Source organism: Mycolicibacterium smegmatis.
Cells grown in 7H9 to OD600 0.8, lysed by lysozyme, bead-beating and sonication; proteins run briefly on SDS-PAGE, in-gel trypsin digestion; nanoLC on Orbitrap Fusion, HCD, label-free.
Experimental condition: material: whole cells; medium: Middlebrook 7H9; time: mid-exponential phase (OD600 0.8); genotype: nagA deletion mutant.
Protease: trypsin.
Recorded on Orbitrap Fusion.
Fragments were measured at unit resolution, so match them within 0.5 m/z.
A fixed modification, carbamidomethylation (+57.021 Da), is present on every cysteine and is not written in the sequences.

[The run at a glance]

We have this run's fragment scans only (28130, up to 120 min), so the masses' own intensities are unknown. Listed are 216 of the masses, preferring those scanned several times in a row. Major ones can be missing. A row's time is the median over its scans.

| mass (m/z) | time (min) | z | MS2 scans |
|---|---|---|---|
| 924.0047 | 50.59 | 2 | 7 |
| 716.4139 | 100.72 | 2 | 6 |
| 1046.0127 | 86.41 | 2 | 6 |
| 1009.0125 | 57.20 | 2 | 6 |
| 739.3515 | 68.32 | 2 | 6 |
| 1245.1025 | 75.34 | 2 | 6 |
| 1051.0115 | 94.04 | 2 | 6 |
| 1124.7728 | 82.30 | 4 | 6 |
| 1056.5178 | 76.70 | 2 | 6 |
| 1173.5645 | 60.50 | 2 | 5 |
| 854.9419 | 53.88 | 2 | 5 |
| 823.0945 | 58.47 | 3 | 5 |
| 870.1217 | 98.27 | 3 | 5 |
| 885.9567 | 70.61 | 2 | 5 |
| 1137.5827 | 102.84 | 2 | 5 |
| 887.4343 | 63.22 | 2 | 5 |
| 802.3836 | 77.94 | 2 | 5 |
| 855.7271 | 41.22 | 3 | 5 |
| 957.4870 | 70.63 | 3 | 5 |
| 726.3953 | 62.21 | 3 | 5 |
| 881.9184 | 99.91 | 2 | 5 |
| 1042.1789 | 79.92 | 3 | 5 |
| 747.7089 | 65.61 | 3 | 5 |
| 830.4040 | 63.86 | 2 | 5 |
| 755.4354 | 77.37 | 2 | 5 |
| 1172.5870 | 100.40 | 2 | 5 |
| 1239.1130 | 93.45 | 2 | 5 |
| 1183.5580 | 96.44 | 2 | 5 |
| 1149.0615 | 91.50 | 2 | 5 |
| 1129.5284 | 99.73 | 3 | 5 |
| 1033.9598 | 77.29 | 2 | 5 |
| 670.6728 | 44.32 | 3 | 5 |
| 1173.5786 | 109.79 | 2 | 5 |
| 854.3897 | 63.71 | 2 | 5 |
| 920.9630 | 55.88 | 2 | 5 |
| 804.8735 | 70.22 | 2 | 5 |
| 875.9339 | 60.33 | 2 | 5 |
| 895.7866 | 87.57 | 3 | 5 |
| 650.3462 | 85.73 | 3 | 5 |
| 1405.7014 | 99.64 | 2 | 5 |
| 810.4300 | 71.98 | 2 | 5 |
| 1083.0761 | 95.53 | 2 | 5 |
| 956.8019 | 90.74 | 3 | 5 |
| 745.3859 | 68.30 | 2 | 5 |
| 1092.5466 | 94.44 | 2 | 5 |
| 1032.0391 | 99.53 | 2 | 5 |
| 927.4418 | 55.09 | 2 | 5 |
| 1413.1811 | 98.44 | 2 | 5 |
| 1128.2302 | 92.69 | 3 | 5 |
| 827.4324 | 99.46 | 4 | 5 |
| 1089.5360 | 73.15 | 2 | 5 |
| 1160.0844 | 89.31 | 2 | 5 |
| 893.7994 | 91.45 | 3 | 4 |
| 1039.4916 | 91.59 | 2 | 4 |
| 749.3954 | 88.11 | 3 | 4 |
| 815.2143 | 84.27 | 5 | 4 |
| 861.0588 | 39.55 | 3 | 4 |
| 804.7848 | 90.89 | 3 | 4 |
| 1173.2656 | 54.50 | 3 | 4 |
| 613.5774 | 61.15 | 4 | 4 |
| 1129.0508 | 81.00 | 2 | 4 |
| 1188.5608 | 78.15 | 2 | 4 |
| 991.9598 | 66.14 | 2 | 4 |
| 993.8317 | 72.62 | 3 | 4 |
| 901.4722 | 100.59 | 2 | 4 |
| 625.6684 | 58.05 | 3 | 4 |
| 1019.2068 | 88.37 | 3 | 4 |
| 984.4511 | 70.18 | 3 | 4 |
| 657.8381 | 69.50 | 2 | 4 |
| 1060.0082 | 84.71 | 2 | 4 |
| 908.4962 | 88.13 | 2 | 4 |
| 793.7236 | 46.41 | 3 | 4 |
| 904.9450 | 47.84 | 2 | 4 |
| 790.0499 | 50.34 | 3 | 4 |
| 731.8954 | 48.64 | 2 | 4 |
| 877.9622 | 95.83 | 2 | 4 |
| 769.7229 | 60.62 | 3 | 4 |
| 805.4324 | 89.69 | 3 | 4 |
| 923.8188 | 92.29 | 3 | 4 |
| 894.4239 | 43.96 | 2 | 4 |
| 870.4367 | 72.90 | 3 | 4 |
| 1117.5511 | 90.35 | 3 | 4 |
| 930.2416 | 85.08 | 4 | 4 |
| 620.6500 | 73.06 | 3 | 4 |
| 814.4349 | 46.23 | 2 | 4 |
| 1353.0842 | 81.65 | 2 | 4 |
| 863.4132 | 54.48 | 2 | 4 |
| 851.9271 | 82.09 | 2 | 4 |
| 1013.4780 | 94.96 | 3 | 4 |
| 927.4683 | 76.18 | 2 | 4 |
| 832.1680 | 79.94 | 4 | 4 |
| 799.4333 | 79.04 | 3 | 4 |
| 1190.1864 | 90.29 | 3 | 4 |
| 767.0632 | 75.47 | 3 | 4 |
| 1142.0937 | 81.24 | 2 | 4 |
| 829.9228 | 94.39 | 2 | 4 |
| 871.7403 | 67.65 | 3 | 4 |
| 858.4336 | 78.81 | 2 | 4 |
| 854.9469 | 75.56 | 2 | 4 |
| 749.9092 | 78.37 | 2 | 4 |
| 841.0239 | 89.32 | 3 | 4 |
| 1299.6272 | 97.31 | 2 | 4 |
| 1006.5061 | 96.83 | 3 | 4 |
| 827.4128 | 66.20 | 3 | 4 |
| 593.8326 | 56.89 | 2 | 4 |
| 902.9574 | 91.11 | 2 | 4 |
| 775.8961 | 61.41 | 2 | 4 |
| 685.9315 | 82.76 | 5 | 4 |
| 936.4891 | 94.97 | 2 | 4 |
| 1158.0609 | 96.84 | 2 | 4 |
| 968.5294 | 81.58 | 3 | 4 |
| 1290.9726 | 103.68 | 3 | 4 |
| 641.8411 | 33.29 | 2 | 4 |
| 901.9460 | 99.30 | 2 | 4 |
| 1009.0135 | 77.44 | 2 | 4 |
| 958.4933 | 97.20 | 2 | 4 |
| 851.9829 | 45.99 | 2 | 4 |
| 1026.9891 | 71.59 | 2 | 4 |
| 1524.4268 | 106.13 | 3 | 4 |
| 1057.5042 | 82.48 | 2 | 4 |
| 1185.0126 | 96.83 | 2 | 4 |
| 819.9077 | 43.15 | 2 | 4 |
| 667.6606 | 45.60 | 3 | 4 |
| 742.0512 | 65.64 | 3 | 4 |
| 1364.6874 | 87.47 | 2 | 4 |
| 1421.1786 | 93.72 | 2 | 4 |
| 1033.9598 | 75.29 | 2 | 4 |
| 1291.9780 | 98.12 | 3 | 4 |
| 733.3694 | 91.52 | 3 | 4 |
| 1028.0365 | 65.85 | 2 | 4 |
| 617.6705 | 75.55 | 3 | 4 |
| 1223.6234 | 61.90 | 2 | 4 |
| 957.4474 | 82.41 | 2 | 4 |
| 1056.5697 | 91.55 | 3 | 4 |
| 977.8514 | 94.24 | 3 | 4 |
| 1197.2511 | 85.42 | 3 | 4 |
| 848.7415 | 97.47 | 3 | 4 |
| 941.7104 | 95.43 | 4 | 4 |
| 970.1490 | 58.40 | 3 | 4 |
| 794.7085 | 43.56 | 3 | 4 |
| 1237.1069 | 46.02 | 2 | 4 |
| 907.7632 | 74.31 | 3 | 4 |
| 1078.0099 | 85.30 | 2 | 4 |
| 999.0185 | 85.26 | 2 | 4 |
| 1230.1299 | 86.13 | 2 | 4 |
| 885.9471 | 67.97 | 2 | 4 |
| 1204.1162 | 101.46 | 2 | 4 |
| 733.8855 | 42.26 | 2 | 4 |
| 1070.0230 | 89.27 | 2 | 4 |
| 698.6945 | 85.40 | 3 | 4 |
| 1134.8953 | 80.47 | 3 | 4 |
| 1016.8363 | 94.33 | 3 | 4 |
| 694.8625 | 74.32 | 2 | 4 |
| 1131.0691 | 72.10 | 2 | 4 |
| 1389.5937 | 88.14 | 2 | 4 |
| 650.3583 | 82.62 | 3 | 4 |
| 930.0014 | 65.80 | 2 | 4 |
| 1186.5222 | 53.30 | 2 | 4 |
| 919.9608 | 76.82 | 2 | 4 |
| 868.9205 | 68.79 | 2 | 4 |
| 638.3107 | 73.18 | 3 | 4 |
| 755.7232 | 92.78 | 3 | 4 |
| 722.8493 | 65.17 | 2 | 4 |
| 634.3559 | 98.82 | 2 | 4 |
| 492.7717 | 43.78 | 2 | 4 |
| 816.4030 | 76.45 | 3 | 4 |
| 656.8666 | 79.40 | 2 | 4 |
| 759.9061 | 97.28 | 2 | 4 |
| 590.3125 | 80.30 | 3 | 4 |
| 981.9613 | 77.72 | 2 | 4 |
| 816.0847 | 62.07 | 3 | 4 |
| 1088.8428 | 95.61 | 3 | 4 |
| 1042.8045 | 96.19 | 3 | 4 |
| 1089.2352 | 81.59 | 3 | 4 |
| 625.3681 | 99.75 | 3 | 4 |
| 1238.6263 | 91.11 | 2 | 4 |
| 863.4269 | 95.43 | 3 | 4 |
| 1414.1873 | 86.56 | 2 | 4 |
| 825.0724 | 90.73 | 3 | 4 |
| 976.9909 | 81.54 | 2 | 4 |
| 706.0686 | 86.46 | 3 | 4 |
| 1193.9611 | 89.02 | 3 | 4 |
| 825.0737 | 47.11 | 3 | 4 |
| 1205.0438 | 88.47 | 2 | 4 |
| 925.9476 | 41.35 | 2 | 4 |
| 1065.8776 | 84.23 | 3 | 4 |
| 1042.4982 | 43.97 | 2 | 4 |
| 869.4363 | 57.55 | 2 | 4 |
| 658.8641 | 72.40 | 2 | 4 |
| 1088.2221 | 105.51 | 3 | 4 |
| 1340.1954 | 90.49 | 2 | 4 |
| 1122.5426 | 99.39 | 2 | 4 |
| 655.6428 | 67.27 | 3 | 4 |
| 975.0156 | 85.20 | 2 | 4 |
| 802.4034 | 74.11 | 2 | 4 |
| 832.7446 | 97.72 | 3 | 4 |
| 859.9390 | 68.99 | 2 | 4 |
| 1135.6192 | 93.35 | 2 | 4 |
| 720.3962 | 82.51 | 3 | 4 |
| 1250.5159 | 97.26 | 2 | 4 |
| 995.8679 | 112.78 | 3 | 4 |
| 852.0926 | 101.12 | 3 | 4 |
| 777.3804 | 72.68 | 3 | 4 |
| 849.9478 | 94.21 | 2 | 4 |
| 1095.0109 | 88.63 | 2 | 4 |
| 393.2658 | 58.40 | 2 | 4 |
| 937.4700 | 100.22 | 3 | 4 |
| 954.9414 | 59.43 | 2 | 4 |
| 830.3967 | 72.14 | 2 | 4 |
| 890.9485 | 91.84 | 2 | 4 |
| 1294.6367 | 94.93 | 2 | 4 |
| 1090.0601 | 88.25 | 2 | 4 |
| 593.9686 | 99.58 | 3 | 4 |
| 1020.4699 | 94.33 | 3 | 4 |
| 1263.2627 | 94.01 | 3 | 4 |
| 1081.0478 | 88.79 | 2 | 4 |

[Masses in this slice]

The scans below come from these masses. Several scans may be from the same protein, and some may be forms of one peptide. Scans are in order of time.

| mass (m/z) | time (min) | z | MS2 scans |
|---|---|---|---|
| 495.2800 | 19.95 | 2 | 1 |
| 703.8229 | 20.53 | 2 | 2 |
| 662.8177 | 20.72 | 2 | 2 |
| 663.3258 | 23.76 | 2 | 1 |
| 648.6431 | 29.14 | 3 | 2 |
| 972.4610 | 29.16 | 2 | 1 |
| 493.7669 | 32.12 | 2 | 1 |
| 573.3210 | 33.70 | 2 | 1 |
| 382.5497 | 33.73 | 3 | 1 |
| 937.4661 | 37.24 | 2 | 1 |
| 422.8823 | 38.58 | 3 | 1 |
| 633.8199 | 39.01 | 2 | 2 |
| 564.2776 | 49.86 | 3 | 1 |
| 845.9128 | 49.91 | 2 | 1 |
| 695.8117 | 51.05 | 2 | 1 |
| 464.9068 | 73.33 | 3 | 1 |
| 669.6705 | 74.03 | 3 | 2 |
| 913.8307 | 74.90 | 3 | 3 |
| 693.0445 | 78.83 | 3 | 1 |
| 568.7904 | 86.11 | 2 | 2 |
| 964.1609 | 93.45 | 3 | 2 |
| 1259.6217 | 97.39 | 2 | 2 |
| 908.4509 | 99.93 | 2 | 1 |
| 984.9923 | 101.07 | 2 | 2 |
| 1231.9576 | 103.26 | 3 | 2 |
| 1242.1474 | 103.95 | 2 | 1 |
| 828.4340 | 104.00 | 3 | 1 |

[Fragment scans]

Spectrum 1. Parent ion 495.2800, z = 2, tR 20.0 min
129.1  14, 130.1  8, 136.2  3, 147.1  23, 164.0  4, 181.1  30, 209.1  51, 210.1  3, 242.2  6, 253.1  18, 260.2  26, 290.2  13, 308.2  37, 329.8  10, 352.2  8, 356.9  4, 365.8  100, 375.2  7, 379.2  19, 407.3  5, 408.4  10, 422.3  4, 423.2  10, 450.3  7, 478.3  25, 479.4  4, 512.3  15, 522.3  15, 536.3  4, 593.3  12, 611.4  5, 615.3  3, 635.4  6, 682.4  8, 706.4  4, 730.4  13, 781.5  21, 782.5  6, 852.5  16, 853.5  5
Assignments: y1+ at 147.1, y2+ at 260.2, y3+ at 375.2, y4+ at 512.3, y5+ at 611.4, y6+ at 682.4, y7+ at 781.5, y8+ at 852.5, b2+ at 209.1, b3+ at 308.2, b4+ at 379.2, b5+ at 478.3, b6+ at 615.3, b7+ at 730.4, b7++ at 365.8, b8++ at 422.3, y1-H2O+ at 129.1, y2-H2O+ at 242.2, y5-H2O+ at 593.3, b3-H2O+ at 290.2, a2+ at 181.1, a5+ at 450.3, b5+ isotope at 479.4, y7+ isotope at 782.5, y8+ isotope at 853.5
Leading candidate: HAVAVHDIK 99%
From: Acyl-CoA ligase FadD31 (MSMEI_4200, I7G4U9)

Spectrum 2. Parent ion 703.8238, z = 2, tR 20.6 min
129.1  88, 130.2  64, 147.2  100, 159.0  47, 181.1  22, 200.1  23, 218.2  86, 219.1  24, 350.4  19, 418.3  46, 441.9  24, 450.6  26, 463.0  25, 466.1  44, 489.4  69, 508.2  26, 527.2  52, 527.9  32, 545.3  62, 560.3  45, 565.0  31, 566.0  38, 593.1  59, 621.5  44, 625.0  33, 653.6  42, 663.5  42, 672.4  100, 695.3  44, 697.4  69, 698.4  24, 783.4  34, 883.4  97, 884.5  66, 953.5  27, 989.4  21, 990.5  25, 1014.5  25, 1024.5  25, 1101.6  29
Assignments: y1+ at 147.2, y2+ at 218.2, y4+ at 418.3, y5+ at 489.4, y6+ at 560.3, y7+ at 697.4, y9+ at 883.4, y10+ at 1014.5, y10++ at 508.2, y11+ at 1101.6, y12++ at 625.0, y13++ at 653.6, b2+ at 159.0, b10+ at 989.4, y1-H2O+ at 129.1, y2-H2O+ at 200.1, y7+ isotope at 698.4, y9+ isotope at 884.5
Leading candidate: TGM[Oxidation]SMGEHAAVTAK 98%
From: 3-ketoacyl-CoA thiolase (MSMEG_0373, A0QPE8)

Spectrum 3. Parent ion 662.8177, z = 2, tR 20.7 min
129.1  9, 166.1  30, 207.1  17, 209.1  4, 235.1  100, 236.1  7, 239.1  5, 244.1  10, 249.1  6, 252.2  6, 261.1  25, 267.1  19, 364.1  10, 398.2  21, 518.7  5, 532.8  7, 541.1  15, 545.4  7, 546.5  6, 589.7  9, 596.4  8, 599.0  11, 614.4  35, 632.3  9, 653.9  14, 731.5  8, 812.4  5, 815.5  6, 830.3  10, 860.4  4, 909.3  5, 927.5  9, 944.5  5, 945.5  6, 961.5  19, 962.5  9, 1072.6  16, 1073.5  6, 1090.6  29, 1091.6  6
Assignments: y2+ at 261.1, y3+ at 398.2, y4+ at 545.4, y5+ at 632.3, y6+ at 731.5, y7+ at 860.4, y8+ at 961.5, y9+ at 1090.6, y10++ at 614.4, b2+ at 235.1, b3+ at 364.1, b8+ at 927.5, b9++ at 532.8, b10++ at 589.7, y1-H2O+ at 129.1, y2-NH3+ at 244.1, y8-NH3+ at 944.5, y9-H2O+ at 1072.6, b8-H2O+ at 909.3, a2+ at 207.1, p-H2O++ at 653.9, y8+ isotope at 962.5, y9+ isotope at 1091.6
Leading candidate: PHETEVSFHNK 99%
From: Acyl-CoA ligase FadD31 (MSMEI_4200, I7G4U9)

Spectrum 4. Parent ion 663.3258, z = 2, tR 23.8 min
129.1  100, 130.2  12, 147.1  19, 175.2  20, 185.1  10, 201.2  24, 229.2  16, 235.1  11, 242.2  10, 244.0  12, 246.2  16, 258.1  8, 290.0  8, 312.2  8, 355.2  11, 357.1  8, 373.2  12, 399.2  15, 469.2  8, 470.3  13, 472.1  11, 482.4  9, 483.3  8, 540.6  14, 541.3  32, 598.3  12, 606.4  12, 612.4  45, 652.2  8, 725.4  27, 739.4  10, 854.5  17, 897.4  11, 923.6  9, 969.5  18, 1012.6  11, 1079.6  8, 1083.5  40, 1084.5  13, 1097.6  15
Assignments: y1+ at 175.2, y2+ at 312.2, y3+ at 399.2, y4+ at 470.3, y5+ at 541.3, y6+ at 612.4, y7+ at 725.4, y8+ at 854.5, y9+ at 969.5, y10+ at 1097.6, b2+ at 229.2, b3+ at 357.1, b4+ at 472.1, y10-H2O+ at 1079.6, a2+ at 201.2
Leading candidate: VEQDELAAASHR 99%
From: 3-ketoacyl-CoA thiolase (MSMEG_0373, A0QPE8)

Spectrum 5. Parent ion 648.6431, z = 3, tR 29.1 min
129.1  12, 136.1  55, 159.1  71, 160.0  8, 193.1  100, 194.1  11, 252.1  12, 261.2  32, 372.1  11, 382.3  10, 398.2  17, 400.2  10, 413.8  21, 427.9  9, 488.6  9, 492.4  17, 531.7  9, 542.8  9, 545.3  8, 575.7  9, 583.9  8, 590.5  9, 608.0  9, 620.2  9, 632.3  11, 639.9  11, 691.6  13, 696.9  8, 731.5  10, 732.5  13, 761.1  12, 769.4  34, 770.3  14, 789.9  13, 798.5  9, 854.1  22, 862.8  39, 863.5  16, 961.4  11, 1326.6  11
Relative to scan 3, the neutral mass is about 619.29 Da heavier. Shared peaks include that scan's y2+, y3+, y4+, y5+, y6+ and y8+.
Assignments: y2+ at 261.2, y3+ at 398.2, y4+ at 545.3, y5+ at 632.3, y6+ at 731.5, y8+ at 961.4, y13++ at 769.4, y14++ at 862.8, y14+++ at 575.7, b5+ at 620.2, b7++ at 427.9, b8++ at 492.4, b9++ at 542.8, y1-H2O+ at 129.1, a2+ at 193.1, immonium Y at 136.1, immonium W at 159.1
Leading candidate: GYWGRPHETEVSFHNK 99%
From: Acyl-CoA ligase FadD31 (MSMEI_4200, I7G4U9)

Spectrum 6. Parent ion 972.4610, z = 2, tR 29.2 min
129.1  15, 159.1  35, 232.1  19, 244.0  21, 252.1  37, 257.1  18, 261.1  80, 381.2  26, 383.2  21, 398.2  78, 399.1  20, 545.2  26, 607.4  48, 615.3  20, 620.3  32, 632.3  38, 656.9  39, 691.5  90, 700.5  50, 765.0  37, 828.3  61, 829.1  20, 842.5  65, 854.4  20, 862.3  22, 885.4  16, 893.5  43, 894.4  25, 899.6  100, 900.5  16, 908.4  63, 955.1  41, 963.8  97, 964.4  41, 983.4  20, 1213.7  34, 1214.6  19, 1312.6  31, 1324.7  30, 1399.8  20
Same neutral mass as scan 5, in a different charge state and at about the same time. Recurring here: that scan's b5+, y2+, y3+, y4+, y5+ and y14++.
Assignments: y2+ at 261.1, y3+ at 398.2, y4+ at 545.2, y5+ at 632.3, y11+ at 1324.7, y14++ at 862.3, b5+ at 620.3, b7+ at 854.4, b8+ at 983.4, b10+ at 1213.7, b10++ at 607.4, b11+ at 1312.6, b11++ at 656.9, b12+ at 1399.8, b12++ at 700.5, b15++ at 899.6, y1-H2O+ at 129.1, y3-NH3+ at 381.2, y5-NH3+ at 615.3, p-H2O++ at 963.8, p-NH3++ at 964.4, immonium W at 159.1, y3+ isotope at 399.1, b10+ isotope at 1214.6
Leading candidate: GYWGRPHETEVSFHNK 99%
From: Acyl-CoA ligase FadD31 (MSMEI_4200, I7G4U9)

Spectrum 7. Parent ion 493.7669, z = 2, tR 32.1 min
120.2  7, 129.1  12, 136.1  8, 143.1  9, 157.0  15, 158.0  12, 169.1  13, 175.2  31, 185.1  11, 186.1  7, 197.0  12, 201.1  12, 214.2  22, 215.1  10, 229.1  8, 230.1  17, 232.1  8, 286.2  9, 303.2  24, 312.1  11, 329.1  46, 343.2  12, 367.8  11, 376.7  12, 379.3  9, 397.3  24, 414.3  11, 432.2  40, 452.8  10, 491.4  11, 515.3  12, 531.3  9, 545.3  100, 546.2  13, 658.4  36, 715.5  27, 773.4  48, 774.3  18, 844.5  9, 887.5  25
Assignments: y1+ at 175.2, y2+ at 232.1, y3+ at 303.2, y4+ at 432.2, y5+ at 545.3, y6+ at 658.4, y7+ at 773.4, y8+ at 887.5, b2+ at 214.2, b3+ at 329.1, y1-H2O+ at 157.0, y3-NH3+ at 286.2, b2-NH3+ at 197.0, b3-NH3+ at 312.1, y4-H2O+ or a4+ at 414.3, y5+ isotope at 546.2, y7+ isotope at 774.3
Leading candidate: VNDIIEAGR 99%
From: Hydrolase of the alpha/beta superfamily protein (MSMEG_6597, A0R6M1)

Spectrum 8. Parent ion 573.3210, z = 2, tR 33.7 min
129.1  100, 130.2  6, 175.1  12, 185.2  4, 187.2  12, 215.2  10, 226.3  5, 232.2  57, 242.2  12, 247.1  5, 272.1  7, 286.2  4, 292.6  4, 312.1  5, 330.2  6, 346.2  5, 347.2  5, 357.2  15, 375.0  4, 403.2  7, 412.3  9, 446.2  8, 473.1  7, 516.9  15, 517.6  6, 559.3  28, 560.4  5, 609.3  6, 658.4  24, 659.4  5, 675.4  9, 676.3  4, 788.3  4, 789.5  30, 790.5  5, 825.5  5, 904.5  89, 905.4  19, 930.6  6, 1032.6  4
Assignments: y1+ at 175.1, y2+ at 232.2, y3+ at 347.2, y4+ at 446.2, y5+ at 559.3, y6+ at 658.4, y7+ at 789.5, y8+ at 904.5, y9+ at 1032.6, y9++ at 516.9, b2+ at 242.2, b3+ at 357.2, y2-NH3+ at 215.2, y3-NH3+ at 330.2, y5+ isotope at 560.4, y6+ isotope at 659.4, y7+ isotope at 790.5, y8+ isotope at 905.4
Leading candidate: IKDMVIVDGR 99%
From: Acyl-CoA ligase FadD31 (MSMEI_4200, I7G4U9)

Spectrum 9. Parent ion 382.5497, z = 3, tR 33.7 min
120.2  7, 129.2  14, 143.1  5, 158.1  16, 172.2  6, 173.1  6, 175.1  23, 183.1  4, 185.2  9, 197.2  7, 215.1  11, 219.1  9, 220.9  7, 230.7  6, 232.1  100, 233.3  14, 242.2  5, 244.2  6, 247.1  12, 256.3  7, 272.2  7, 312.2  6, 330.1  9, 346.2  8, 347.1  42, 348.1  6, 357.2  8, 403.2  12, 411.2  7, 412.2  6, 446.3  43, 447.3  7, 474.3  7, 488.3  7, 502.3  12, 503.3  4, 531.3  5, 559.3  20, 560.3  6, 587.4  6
Same neutral mass as scan 8, at another charge and at about the same time. Shared peaks include that scan's b2+, b3+, y1+, y2+, y3+, y4+ and y5+.
Assignments: y1+ at 175.1, y2+ at 232.1, y3+ at 347.1, y4+ at 446.3, y5+ at 559.3, b2+ at 242.2, b3+ at 357.2, b4+ at 488.3, b5+ at 587.4, y1-NH3+ at 158.1, y2-NH3+ at 215.1, y6++ or y3-NH3+ at 330.1, y4+ isotope at 447.3, y5+ isotope at 560.3
Leading candidate: IKDMVIVDGR 99%
From: Acyl-CoA ligase FadD31 (MSMEI_4200, I7G4U9)

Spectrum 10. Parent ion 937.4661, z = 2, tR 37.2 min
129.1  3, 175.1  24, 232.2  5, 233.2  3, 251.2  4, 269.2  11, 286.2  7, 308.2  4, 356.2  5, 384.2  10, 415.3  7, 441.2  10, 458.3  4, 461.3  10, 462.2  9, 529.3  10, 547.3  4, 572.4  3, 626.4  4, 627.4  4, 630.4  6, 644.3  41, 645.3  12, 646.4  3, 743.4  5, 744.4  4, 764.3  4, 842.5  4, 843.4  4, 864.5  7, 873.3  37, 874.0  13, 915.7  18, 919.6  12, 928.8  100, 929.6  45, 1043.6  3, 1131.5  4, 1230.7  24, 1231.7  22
Assignments: y1+ at 175.1, y4+ at 458.3, y6+ at 630.4, y7+ at 743.4, y8+ at 842.5, y11++ at 572.4, y12+ at 1230.7, y17++ at 873.3, b3+ at 415.3, b6+ at 644.3, b11+ at 1131.5, y3-NH3+ at 384.2, y4-NH3+ at 441.2, b2-NH3+ at 269.2, b6-H2O+ at 626.4, b6-NH3+ at 627.4, b5+ or y5+ at 529.3, p-H2O++ at 928.8, b6+ isotope at 645.3, y12+ isotope at 1231.7
Leading candidate: EREGGDSTVTVLTAGPER 99%
From: Electron transfer flavoprotein subunit beta (etfB, I7G6A9)

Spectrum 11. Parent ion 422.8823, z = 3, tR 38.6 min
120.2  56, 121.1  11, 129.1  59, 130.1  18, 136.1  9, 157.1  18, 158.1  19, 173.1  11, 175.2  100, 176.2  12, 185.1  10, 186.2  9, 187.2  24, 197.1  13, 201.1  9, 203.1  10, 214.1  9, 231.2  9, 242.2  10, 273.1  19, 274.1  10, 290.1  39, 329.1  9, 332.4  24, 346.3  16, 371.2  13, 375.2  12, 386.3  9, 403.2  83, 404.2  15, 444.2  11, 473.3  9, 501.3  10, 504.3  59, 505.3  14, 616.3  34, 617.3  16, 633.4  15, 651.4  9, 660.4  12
Assignments: y1+ at 175.2, y2+ at 290.1, y3+ at 403.2, y4+ at 504.3, y5+ at 651.4, b2+ at 242.2, b3+ at 329.1, b4+ at 444.2, b5+ at 501.3, b6+ at 616.3, y1-H2O+ at 157.1, y1-NH3+ at 158.1, y2-NH3+ at 273.1, y3-NH3+ at 386.3, immonium F at 120.2, y3+ isotope at 404.2, y4+ isotope at 505.3, b6+ isotope at 617.3
Leading candidate: KLSDGDFTLDR 99%
From: Electron transfer flavoprotein subunit beta (etfB, I7G6A9)

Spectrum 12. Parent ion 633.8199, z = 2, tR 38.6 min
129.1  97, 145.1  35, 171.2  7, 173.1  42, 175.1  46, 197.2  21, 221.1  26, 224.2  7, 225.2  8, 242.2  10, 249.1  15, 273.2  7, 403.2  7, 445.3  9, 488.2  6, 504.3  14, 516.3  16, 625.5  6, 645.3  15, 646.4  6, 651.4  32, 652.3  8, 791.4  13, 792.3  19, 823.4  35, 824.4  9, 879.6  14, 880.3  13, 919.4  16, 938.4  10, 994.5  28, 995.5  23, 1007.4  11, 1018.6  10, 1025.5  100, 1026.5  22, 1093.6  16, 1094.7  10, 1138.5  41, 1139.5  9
The same neutral mass as scan 11, at another charge and at about the same time. Shared peaks include that scan's b2+, y1+, y3+, y4+ and y5+.
Assignments: y1+ at 175.1, y3+ at 403.2, y4+ at 504.3, y5+ at 651.4, y7+ at 823.4, y8+ at 938.4, y9+ at 1025.5, y10+ at 1138.5, b2+ at 242.2, y2-NH3+ at 273.2, y9-H2O+ at 1007.4, b2-H2O+ at 224.2, b2-NH3+ at 225.2, y5+ isotope at 652.3, y7+ isotope at 824.4, y9+ isotope at 1026.5, y10+ isotope at 1139.5
Leading candidate: KLSDGDFTLDR 99%
From: Electron transfer flavoprotein subunit beta (etfB, I7G6A9)

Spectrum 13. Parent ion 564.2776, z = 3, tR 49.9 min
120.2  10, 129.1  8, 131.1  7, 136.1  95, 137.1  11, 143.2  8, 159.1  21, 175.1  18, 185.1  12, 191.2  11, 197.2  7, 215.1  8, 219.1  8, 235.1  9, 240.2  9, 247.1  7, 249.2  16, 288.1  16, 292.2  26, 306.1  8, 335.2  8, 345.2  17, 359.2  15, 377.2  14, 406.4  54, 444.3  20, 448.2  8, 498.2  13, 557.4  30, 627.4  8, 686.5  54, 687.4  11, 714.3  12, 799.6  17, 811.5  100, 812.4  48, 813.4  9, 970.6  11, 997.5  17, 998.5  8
Assignments: y1+ at 175.1, y4+ at 498.2, y5+ at 627.4, y6+ at 714.3, y7+ at 811.5, y7++ at 406.4, y9+ at 997.5, b2+ at 129.1, b3+ at 292.2, a4+ at 377.2, a5+ at 448.2, immonium F at 120.2, immonium Y at 136.1, y7+ isotope at 812.4, y9+ isotope at 998.5
Leading candidate: AGYIAAFSVPSEHGER 99%
From: Acyl-CoA ligase FadD31 (MSMEI_4200, I7G4U9)

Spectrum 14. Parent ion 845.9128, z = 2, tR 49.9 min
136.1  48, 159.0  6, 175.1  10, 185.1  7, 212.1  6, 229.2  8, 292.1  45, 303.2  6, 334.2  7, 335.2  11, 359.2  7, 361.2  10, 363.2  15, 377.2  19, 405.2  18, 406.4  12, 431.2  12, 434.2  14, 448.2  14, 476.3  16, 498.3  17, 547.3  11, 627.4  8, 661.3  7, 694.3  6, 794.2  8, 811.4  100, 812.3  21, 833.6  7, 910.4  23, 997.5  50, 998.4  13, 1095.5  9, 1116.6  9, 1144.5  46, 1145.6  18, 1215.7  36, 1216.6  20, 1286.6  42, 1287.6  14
Same neutral mass as scan 13, at another charge and at about the same time. Recurring here: scan 13's b3+, y1+, y4+, y5+, y7+ and y9+.
Assignments: y1+ at 175.1, y3+ at 361.2, y4+ at 498.3, y5+ at 627.4, y7+ at 811.4, y8+ at 910.4, y9+ at 997.5, y10+ at 1144.5, y11+ at 1215.7, y12+ at 1286.6, b3+ at 292.1, b4+ at 405.2, b5+ at 476.3, b6+ at 547.3, b7+ at 694.3, a4+ at 377.2, a5+ at 448.2, immonium Y at 136.1, y7+ isotope at 812.3, y9+ isotope at 998.4, y10+ isotope at 1145.6, y11+ isotope at 1216.6, y12+ isotope at 1287.6
Leading candidate: AGYIAAFSVPSEHGER 99%
From: Acyl-CoA ligase FadD31 (MSMEI_4200, I7G4U9)

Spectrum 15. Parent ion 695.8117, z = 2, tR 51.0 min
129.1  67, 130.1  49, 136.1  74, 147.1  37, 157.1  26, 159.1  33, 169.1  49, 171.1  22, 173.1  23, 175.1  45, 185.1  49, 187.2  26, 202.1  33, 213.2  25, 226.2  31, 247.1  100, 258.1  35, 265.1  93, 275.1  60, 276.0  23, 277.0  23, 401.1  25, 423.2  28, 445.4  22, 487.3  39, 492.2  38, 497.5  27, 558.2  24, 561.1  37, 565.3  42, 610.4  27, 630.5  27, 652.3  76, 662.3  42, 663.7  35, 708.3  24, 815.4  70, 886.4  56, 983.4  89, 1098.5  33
Assignments: y1+ at 147.1, y3+ at 423.2, y5+ at 565.3, y6+ at 652.3, y7+ at 815.4, y8+ at 886.4, y9+ at 983.4, y9++ at 492.2, y10+ at 1098.5, y1-H2O+ at 129.1, b2-H2O+ at 275.1, b5-H2O+ at 558.2, a2+ at 265.1, immonium Y at 136.1
Leading candidate: EYDPAYSAAFEK 99%
From: Adenosylmethionine-8-amino-7-oxononanoate aminotransferase (bioA, I7FDI4)

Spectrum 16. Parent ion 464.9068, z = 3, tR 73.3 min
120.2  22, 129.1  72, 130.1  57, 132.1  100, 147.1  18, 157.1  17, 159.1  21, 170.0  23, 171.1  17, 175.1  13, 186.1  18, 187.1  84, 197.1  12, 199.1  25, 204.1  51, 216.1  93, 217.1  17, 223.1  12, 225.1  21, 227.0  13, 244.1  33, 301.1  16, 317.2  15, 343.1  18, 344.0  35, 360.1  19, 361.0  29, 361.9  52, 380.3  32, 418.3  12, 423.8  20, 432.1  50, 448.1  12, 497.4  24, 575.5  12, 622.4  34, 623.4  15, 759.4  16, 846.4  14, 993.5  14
Assignments: y1+ at 147.1, y2+ at 204.1, y3+ at 317.2, y4+ at 418.3, y6+ at 622.4, y7+ at 759.4, y7++ at 380.3, y8+ at 846.4, y8++ at 423.8, y9+ at 993.5, y9++ at 497.4, y11++ at 575.5, b2+ at 244.1, b3+ at 301.1, y1-H2O+ at 129.1, y2-H2O+ at 186.1, a2+ at 216.1, immonium F at 120.2, immonium W at 159.1, y6+ isotope at 623.4
Leading candidate: GWGVFSHGFTLGK 99%
From: Hydrolase of the alpha/beta superfamily protein (MSMEG_6597, A0R6M1)

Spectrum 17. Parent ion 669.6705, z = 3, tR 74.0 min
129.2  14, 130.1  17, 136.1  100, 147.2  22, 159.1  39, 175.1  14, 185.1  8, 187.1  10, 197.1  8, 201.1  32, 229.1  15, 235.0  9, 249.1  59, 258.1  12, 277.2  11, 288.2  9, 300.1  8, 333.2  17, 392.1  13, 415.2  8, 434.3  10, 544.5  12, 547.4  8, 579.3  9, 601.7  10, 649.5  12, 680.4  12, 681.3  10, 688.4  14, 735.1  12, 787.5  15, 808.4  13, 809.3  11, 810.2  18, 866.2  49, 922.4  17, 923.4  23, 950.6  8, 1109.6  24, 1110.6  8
Assignments: y1+ at 147.2, y2+ at 333.2, y3+ at 434.3, y4+ at 547.4, y9++ at 544.5, y10++ at 601.7, y12++ at 735.1, y13++ at 808.4, y14++ at 866.2, b2+ at 277.2, b3+ at 392.1, b13++ at 787.5, y1-H2O+ at 129.2, y1-NH3+ at 130.1, a2+ at 249.1, immonium Y at 136.1, immonium W at 159.1
Leading candidate: YLDFEHDGRVVELTWK 99%
From: Acyl-CoA ligase FadD31 (MSMEI_4200, I7G4U9)

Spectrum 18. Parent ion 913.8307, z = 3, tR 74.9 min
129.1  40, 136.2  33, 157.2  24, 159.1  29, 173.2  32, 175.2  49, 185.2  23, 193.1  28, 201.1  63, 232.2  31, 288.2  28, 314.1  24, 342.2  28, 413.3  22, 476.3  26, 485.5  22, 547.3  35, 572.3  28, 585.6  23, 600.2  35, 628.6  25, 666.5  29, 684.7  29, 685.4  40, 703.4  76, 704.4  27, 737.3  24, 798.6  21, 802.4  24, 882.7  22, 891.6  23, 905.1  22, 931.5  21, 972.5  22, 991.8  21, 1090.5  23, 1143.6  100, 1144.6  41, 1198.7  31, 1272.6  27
Assignments: y5+ at 476.3, y6+ at 547.3, y8+ at 703.4, y9+ at 802.4, y10+ at 931.5, y12+ at 1143.6, y12++ at 572.3, y13+ at 1272.6, b6+ at 685.4, b7+ at 798.6, b11+ at 1198.7, b11++ at 600.2, b13++ at 684.7, b17++ at 905.1, y1-H2O+ or b2++ at 129.1, y8+ isotope at 704.4, y12+ isotope at 1144.6
Leading candidate: KKEVTVLSLAEIGVEPDEVGVANAGSK 99%
From: Electron transfer flavoprotein subunit beta (etfB, I7G6A9)

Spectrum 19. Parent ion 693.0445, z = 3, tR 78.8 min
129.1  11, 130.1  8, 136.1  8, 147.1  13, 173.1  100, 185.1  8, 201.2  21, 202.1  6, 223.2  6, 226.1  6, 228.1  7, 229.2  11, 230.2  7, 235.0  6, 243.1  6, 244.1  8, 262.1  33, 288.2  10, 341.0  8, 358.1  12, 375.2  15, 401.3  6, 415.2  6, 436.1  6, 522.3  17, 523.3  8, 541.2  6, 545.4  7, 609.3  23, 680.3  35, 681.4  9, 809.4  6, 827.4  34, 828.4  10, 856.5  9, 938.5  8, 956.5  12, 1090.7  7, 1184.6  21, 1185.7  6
Assignments: y10+ at 856.5, y12+ at 1090.7, y2-NH3+ at 229.2
Leading candidate: GTPPDILVGHSFGGAAVLAAAR 60% or something else 40%
From: Hydrolase of the alpha/beta superfamily protein (MSMEG_6597, A0R6M1), if the peptide is right

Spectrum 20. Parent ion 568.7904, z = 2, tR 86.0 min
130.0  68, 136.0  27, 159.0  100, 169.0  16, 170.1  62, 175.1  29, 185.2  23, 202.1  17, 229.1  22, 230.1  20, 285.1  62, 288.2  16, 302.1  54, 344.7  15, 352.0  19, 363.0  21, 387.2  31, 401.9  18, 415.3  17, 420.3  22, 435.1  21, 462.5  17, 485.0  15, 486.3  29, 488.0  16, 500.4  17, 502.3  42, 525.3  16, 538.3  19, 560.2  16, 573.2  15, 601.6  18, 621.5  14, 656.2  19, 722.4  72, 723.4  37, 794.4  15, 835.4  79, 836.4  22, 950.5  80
Assignments: y1+ at 175.1, y2+ at 288.2, y4+ at 502.3, y6+ at 722.4, y7+ at 835.4, y8+ at 950.5, b2+ at 302.1, b3+ at 415.3, y3+ or a3+ at 387.2, immonium Y at 136.0, y6+ isotope at 723.4, y7+ isotope at 836.4
Leading candidate: WDLGYDVLR 99%
From: CAIB/BAIF family protein (MSMEG_2073, A0QU46)

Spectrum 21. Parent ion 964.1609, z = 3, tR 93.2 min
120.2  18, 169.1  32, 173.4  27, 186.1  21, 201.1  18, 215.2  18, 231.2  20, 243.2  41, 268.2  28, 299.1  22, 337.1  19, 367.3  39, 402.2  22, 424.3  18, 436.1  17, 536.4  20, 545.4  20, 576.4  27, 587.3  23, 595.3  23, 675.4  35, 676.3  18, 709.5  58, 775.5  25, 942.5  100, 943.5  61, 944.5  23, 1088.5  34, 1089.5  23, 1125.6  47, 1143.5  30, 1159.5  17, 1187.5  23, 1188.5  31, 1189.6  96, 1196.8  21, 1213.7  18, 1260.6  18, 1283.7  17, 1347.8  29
Assignments: y5+ at 576.4, y6+ at 675.4, y9+ at 942.5, y12+ at 1213.7, b2+ at 201.1, b10+ at 1088.5, b11+ at 1187.5, y11-NH3+ at 1125.6, b13-H2O++ at 709.5, immonium F at 120.2, y6+ isotope at 676.3, y9+ isotope at 943.5, b10+ isotope at 1089.5
Leading candidate: VTAERETDEGVFTLEASLPAVVSVNEK 90%
From: Electron transfer flavoprotein subunit beta (etfB, I7G6A9)

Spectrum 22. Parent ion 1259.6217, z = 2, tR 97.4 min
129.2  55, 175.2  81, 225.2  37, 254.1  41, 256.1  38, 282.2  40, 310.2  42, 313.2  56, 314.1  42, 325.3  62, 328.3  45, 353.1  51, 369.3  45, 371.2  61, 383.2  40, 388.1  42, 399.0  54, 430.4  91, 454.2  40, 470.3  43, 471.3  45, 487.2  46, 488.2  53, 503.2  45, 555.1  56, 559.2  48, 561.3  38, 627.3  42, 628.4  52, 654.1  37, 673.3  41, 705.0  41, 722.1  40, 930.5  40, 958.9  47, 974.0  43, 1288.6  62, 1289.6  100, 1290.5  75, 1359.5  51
Assignments: y1+ at 175.2, y3+ at 383.2, y4+ at 454.2, y8+ at 930.5, y11+ at 1288.6, y12+ at 1359.5, b4+ at 371.2, b4-H2O+ at 353.1, b6-H2O+ at 555.1
Leading candidate: ELGASDVPTFAAAPNFAYELAAHR 90%
From: Acyl-CoA ligase FadD31 (MSMEI_4200, I7G4U9)

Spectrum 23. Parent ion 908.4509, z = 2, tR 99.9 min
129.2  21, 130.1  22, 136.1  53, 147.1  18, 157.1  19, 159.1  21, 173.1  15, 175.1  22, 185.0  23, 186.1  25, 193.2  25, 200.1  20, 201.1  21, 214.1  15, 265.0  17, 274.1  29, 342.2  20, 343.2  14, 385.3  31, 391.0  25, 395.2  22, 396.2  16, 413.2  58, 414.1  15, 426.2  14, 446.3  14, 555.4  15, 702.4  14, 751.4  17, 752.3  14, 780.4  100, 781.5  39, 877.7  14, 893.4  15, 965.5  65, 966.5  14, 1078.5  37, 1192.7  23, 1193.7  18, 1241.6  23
Assignments: y1+ at 175.1, y4+ at 446.3, y9+ at 965.5, y10+ at 1078.5, y11+ at 1241.6, b2+ at 159.1, b3+ at 274.1, y1-H2O+ at 157.1, y2-H2O+ at 214.1, b5-H2O+ at 426.2, immonium Y at 136.1, y9+ isotope at 966.5
Leading candidate: TGDLGMYLGGELYITGR 90%
From: Acyl-CoA ligase FadD31 (MSMEI_4200, I7G4U9)

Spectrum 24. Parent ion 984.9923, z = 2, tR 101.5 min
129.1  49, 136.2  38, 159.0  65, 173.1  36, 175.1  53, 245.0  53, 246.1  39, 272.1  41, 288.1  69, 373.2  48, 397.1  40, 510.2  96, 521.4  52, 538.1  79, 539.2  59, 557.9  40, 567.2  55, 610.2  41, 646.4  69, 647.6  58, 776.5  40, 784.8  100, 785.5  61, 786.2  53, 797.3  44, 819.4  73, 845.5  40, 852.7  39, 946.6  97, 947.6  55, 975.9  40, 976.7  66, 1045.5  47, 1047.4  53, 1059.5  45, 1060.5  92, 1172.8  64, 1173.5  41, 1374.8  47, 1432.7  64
Assignments: y1+ at 175.1, y5+ at 646.4, y8+ at 946.6, y9+ at 1059.5, y10+ at 1172.8, y12+ at 1374.8, y14++ at 784.8, b3+ at 288.1, b5+ at 538.1, b8+ at 797.3, p-H2O++ at 975.9, immonium W at 159.0, y8+ isotope at 947.6
Leading candidate: DDGLHGSDLIQTAWTLAR 99%
From: Electron transfer flavoprotein subunit beta (etfB, I7G6A9)

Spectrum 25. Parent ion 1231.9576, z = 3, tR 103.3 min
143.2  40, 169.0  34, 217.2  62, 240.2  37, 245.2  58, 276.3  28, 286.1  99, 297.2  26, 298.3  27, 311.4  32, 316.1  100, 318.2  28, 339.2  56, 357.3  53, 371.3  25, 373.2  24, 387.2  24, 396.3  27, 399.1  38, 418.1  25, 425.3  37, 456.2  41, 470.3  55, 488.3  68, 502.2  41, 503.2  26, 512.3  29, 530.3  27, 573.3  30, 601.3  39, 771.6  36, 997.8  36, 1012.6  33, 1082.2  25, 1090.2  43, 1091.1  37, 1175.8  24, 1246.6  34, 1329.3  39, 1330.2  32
Assignments: y2+ at 276.3, y9+ at 1012.6, y10+ at 1175.8, y11+ at 1246.6, y20++ at 1090.2, b2+ at 245.2, b3+ at 316.1, b5+ at 530.3, b6+ at 601.3, b22++ at 1082.2, b3-H2O+ at 298.3, b5-H2O+ at 512.3, a2+ at 217.2
Leading candidate: MIAVDAVPAAVGATFTPAQLHTDGIAYLQYTSGSTR 90%
From: Acyl-CoA ligase FadD31 (MSMEI_4200, I7G4U9)

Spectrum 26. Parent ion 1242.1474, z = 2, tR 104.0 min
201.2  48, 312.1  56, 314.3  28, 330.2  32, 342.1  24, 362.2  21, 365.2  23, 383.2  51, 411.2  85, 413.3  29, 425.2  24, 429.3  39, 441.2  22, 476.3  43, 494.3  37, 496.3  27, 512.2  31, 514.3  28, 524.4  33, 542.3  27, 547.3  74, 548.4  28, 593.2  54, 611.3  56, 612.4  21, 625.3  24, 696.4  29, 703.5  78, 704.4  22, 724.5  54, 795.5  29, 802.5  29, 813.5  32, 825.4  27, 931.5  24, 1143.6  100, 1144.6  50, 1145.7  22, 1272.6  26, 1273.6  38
Compared with scan 18, this peptide measures about 256.19 Da lighter. The peaks in common include scan 18's y5+, y6+, y8+, y9+, y10+, y12+ and y13+. Moved by the same mass: scan 18's b6+ to 429.3 (b4+ here), b7+ to 542.3 (b5+ here).
Assignments: y4+ at 362.2, y5+ at 476.3, y6+ at 547.3, y8+ at 703.5, y9+ at 802.5, y10+ at 931.5, y12+ at 1143.6, y13+ at 1272.6, b3+ at 330.2, b4+ at 429.3, b5+ at 542.3, b8+ at 813.5, b3-H2O+ at 312.1, b4-H2O+ at 411.2, b5-H2O+ at 524.4, b6-H2O+ at 611.3, b7-H2O+ at 724.5, b8-H2O+ at 795.5, a2+ at 201.2, a5+ at 514.3, y6+ isotope at 548.4, b6-H2O+ isotope at 612.4, y8+ isotope at 704.4, y12+ isotope at 1144.6
Leading candidate: EVTVLSLAEIGVEPDEVGVANAGSK 99%
From: Electron transfer flavoprotein subunit beta (etfB, I7G6A9)

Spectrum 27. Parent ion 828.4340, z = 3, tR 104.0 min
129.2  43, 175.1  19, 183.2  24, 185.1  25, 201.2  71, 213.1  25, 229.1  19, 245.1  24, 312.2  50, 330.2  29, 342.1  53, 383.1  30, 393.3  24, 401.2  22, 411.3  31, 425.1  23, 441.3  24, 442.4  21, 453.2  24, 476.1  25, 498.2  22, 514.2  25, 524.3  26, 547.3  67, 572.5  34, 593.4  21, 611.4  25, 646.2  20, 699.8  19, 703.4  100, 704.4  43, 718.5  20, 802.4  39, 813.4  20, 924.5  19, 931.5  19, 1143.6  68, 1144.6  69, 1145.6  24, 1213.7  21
Same neutral mass as scan 26, in a different charge state and at about the same time. Shared peaks include scan 26's b3+, b8+, y5+, y6+, y8+, y9+, y10+ and y12+.
Assignments: y5+ at 476.1, y6+ at 547.3, y7+ at 646.2, y8+ at 703.4, y9+ at 802.4, y10+ at 931.5, y12+ at 1143.6, y12++ at 572.5, b2+ at 229.1, b3+ at 330.2, b8+ at 813.4, y1-H2O+ at 129.2, b3-H2O+ at 312.2, b4-H2O+ at 411.3, b6-H2O+ at 611.4, b9-H2O+ at 924.5, a2+ at 201.2, a4+ at 401.2, b5-H2O+ or y11++ at 524.3, y8+ isotope at 704.4
Leading candidate: EVTVLSLAEIGVEPDEVGVANAGSK 90%
From: Electron transfer flavoprotein subunit beta (etfB, I7G6A9)

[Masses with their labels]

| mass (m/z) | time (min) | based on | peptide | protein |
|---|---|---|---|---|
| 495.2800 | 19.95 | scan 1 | HAVAVHDIK | Acyl-CoA ligase FadD31 (I7G4U9) |
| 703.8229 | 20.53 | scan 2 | TGM[Oxidation]SMGEHAAVTAK | 3-ketoacyl-CoA thiolase (A0QPE8) |
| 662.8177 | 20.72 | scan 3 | PHETEVSFHNK | Acyl-CoA ligase FadD31 (I7G4U9) |
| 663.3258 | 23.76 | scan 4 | VEQDELAAASHR | 3-ketoacyl-CoA thiolase (A0QPE8) |
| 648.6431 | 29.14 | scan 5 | GYWGRPHETEVSFHNK | Acyl-CoA ligase FadD31 (I7G4U9) |
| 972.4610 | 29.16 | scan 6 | GYWGRPHETEVSFHNK | Acyl-CoA ligase FadD31 (I7G4U9) |
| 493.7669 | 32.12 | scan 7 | VNDIIEAGR | Hydrolase of the alpha/beta superfamily protein (A0R6M1) |
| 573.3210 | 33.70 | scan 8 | IKDMVIVDGR | Acyl-CoA ligase FadD31 (I7G4U9) |
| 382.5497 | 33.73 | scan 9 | IKDMVIVDGR | Acyl-CoA ligase FadD31 (I7G4U9) |
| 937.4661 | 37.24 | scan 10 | EREGGDSTVTVLTAGPER | etfB |
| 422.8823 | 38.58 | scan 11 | KLSDGDFTLDR | etfB |
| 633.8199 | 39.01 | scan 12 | KLSDGDFTLDR | etfB |
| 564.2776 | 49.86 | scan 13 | AGYIAAFSVPSEHGER | Acyl-CoA ligase FadD31 (I7G4U9) |
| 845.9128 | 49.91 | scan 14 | AGYIAAFSVPSEHGER | Acyl-CoA ligase FadD31 (I7G4U9) |
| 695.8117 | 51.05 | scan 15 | EYDPAYSAAFEK | bioA |
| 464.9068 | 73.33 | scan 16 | GWGVFSHGFTLGK | Hydrolase of the alpha/beta superfamily protein (A0R6M1) |
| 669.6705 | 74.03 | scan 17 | YLDFEHDGRVVELTWK | Acyl-CoA ligase FadD31 (I7G4U9) |
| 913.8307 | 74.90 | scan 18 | KKEVTVLSLAEIGVEPDEVGVANAGSK | etfB |
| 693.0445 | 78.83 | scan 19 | GTPPDILVGHSFGGAAVLAAAR (uncertain) | Hydrolase of the alpha/beta superfamily protein (A0R6M1), if the peptide is right |
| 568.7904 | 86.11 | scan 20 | WDLGYDVLR | CAIB/BAIF family protein (A0QU46) |
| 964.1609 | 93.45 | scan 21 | VTAERETDEGVFTLEASLPAVVSVNEK | etfB |
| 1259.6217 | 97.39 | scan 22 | ELGASDVPTFAAAPNFAYELAAHR | Acyl-CoA ligase FadD31 (I7G4U9) |
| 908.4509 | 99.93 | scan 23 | TGDLGMYLGGELYITGR | Acyl-CoA ligase FadD31 (I7G4U9) |
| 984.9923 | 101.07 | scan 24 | DDGLHGSDLIQTAWTLAR | etfB |
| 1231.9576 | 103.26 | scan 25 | MIAVDAVPAAVGATFTPAQLHTDGIAYLQYTSGSTR | Acyl-CoA ligase FadD31 (I7G4U9) |
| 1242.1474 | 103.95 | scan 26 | EVTVLSLAEIGVEPDEVGVANAGSK | etfB |
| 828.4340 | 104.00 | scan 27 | EVTVLSLAEIGVEPDEVGVANAGSK | etfB |

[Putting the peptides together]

- Scans 1, 3, 5, 6, 8, 9, 13, 14, 17, 22, 23 and 25: 9 peptides of Acyl-CoA ligase FadD31 (MSMEI_4200, I7G4U9). These scans cover residues 54-69, 168-203, 277-300, 439-454, 477-503, 523-538 and 569-577 of its 608 residues.
- Scans 2 and 4: 2 peptides of 3-ketoacyl-CoA thiolase (MSMEG_0373, A0QPE8). These scans cover residues 173-186 and 193-204 of its 432 residues.
- Scans 7 and 16: 2 peptides of Hydrolase of the alpha/beta superfamily protein (MSMEG_6597, A0R6M1). These scans cover residues 28-40 and 83-91 of its 253 residues. Scan 19 may belong here too.
- Scans 10, 11, 12, 18, 21, 24, 26 and 27: 6 peptides of Electron transfer flavoprotein subunit beta (etfB, I7G6A9). These scans cover residues 19-29, 52-69, 90-107, 158-184 and 201-227 of its 263 residues.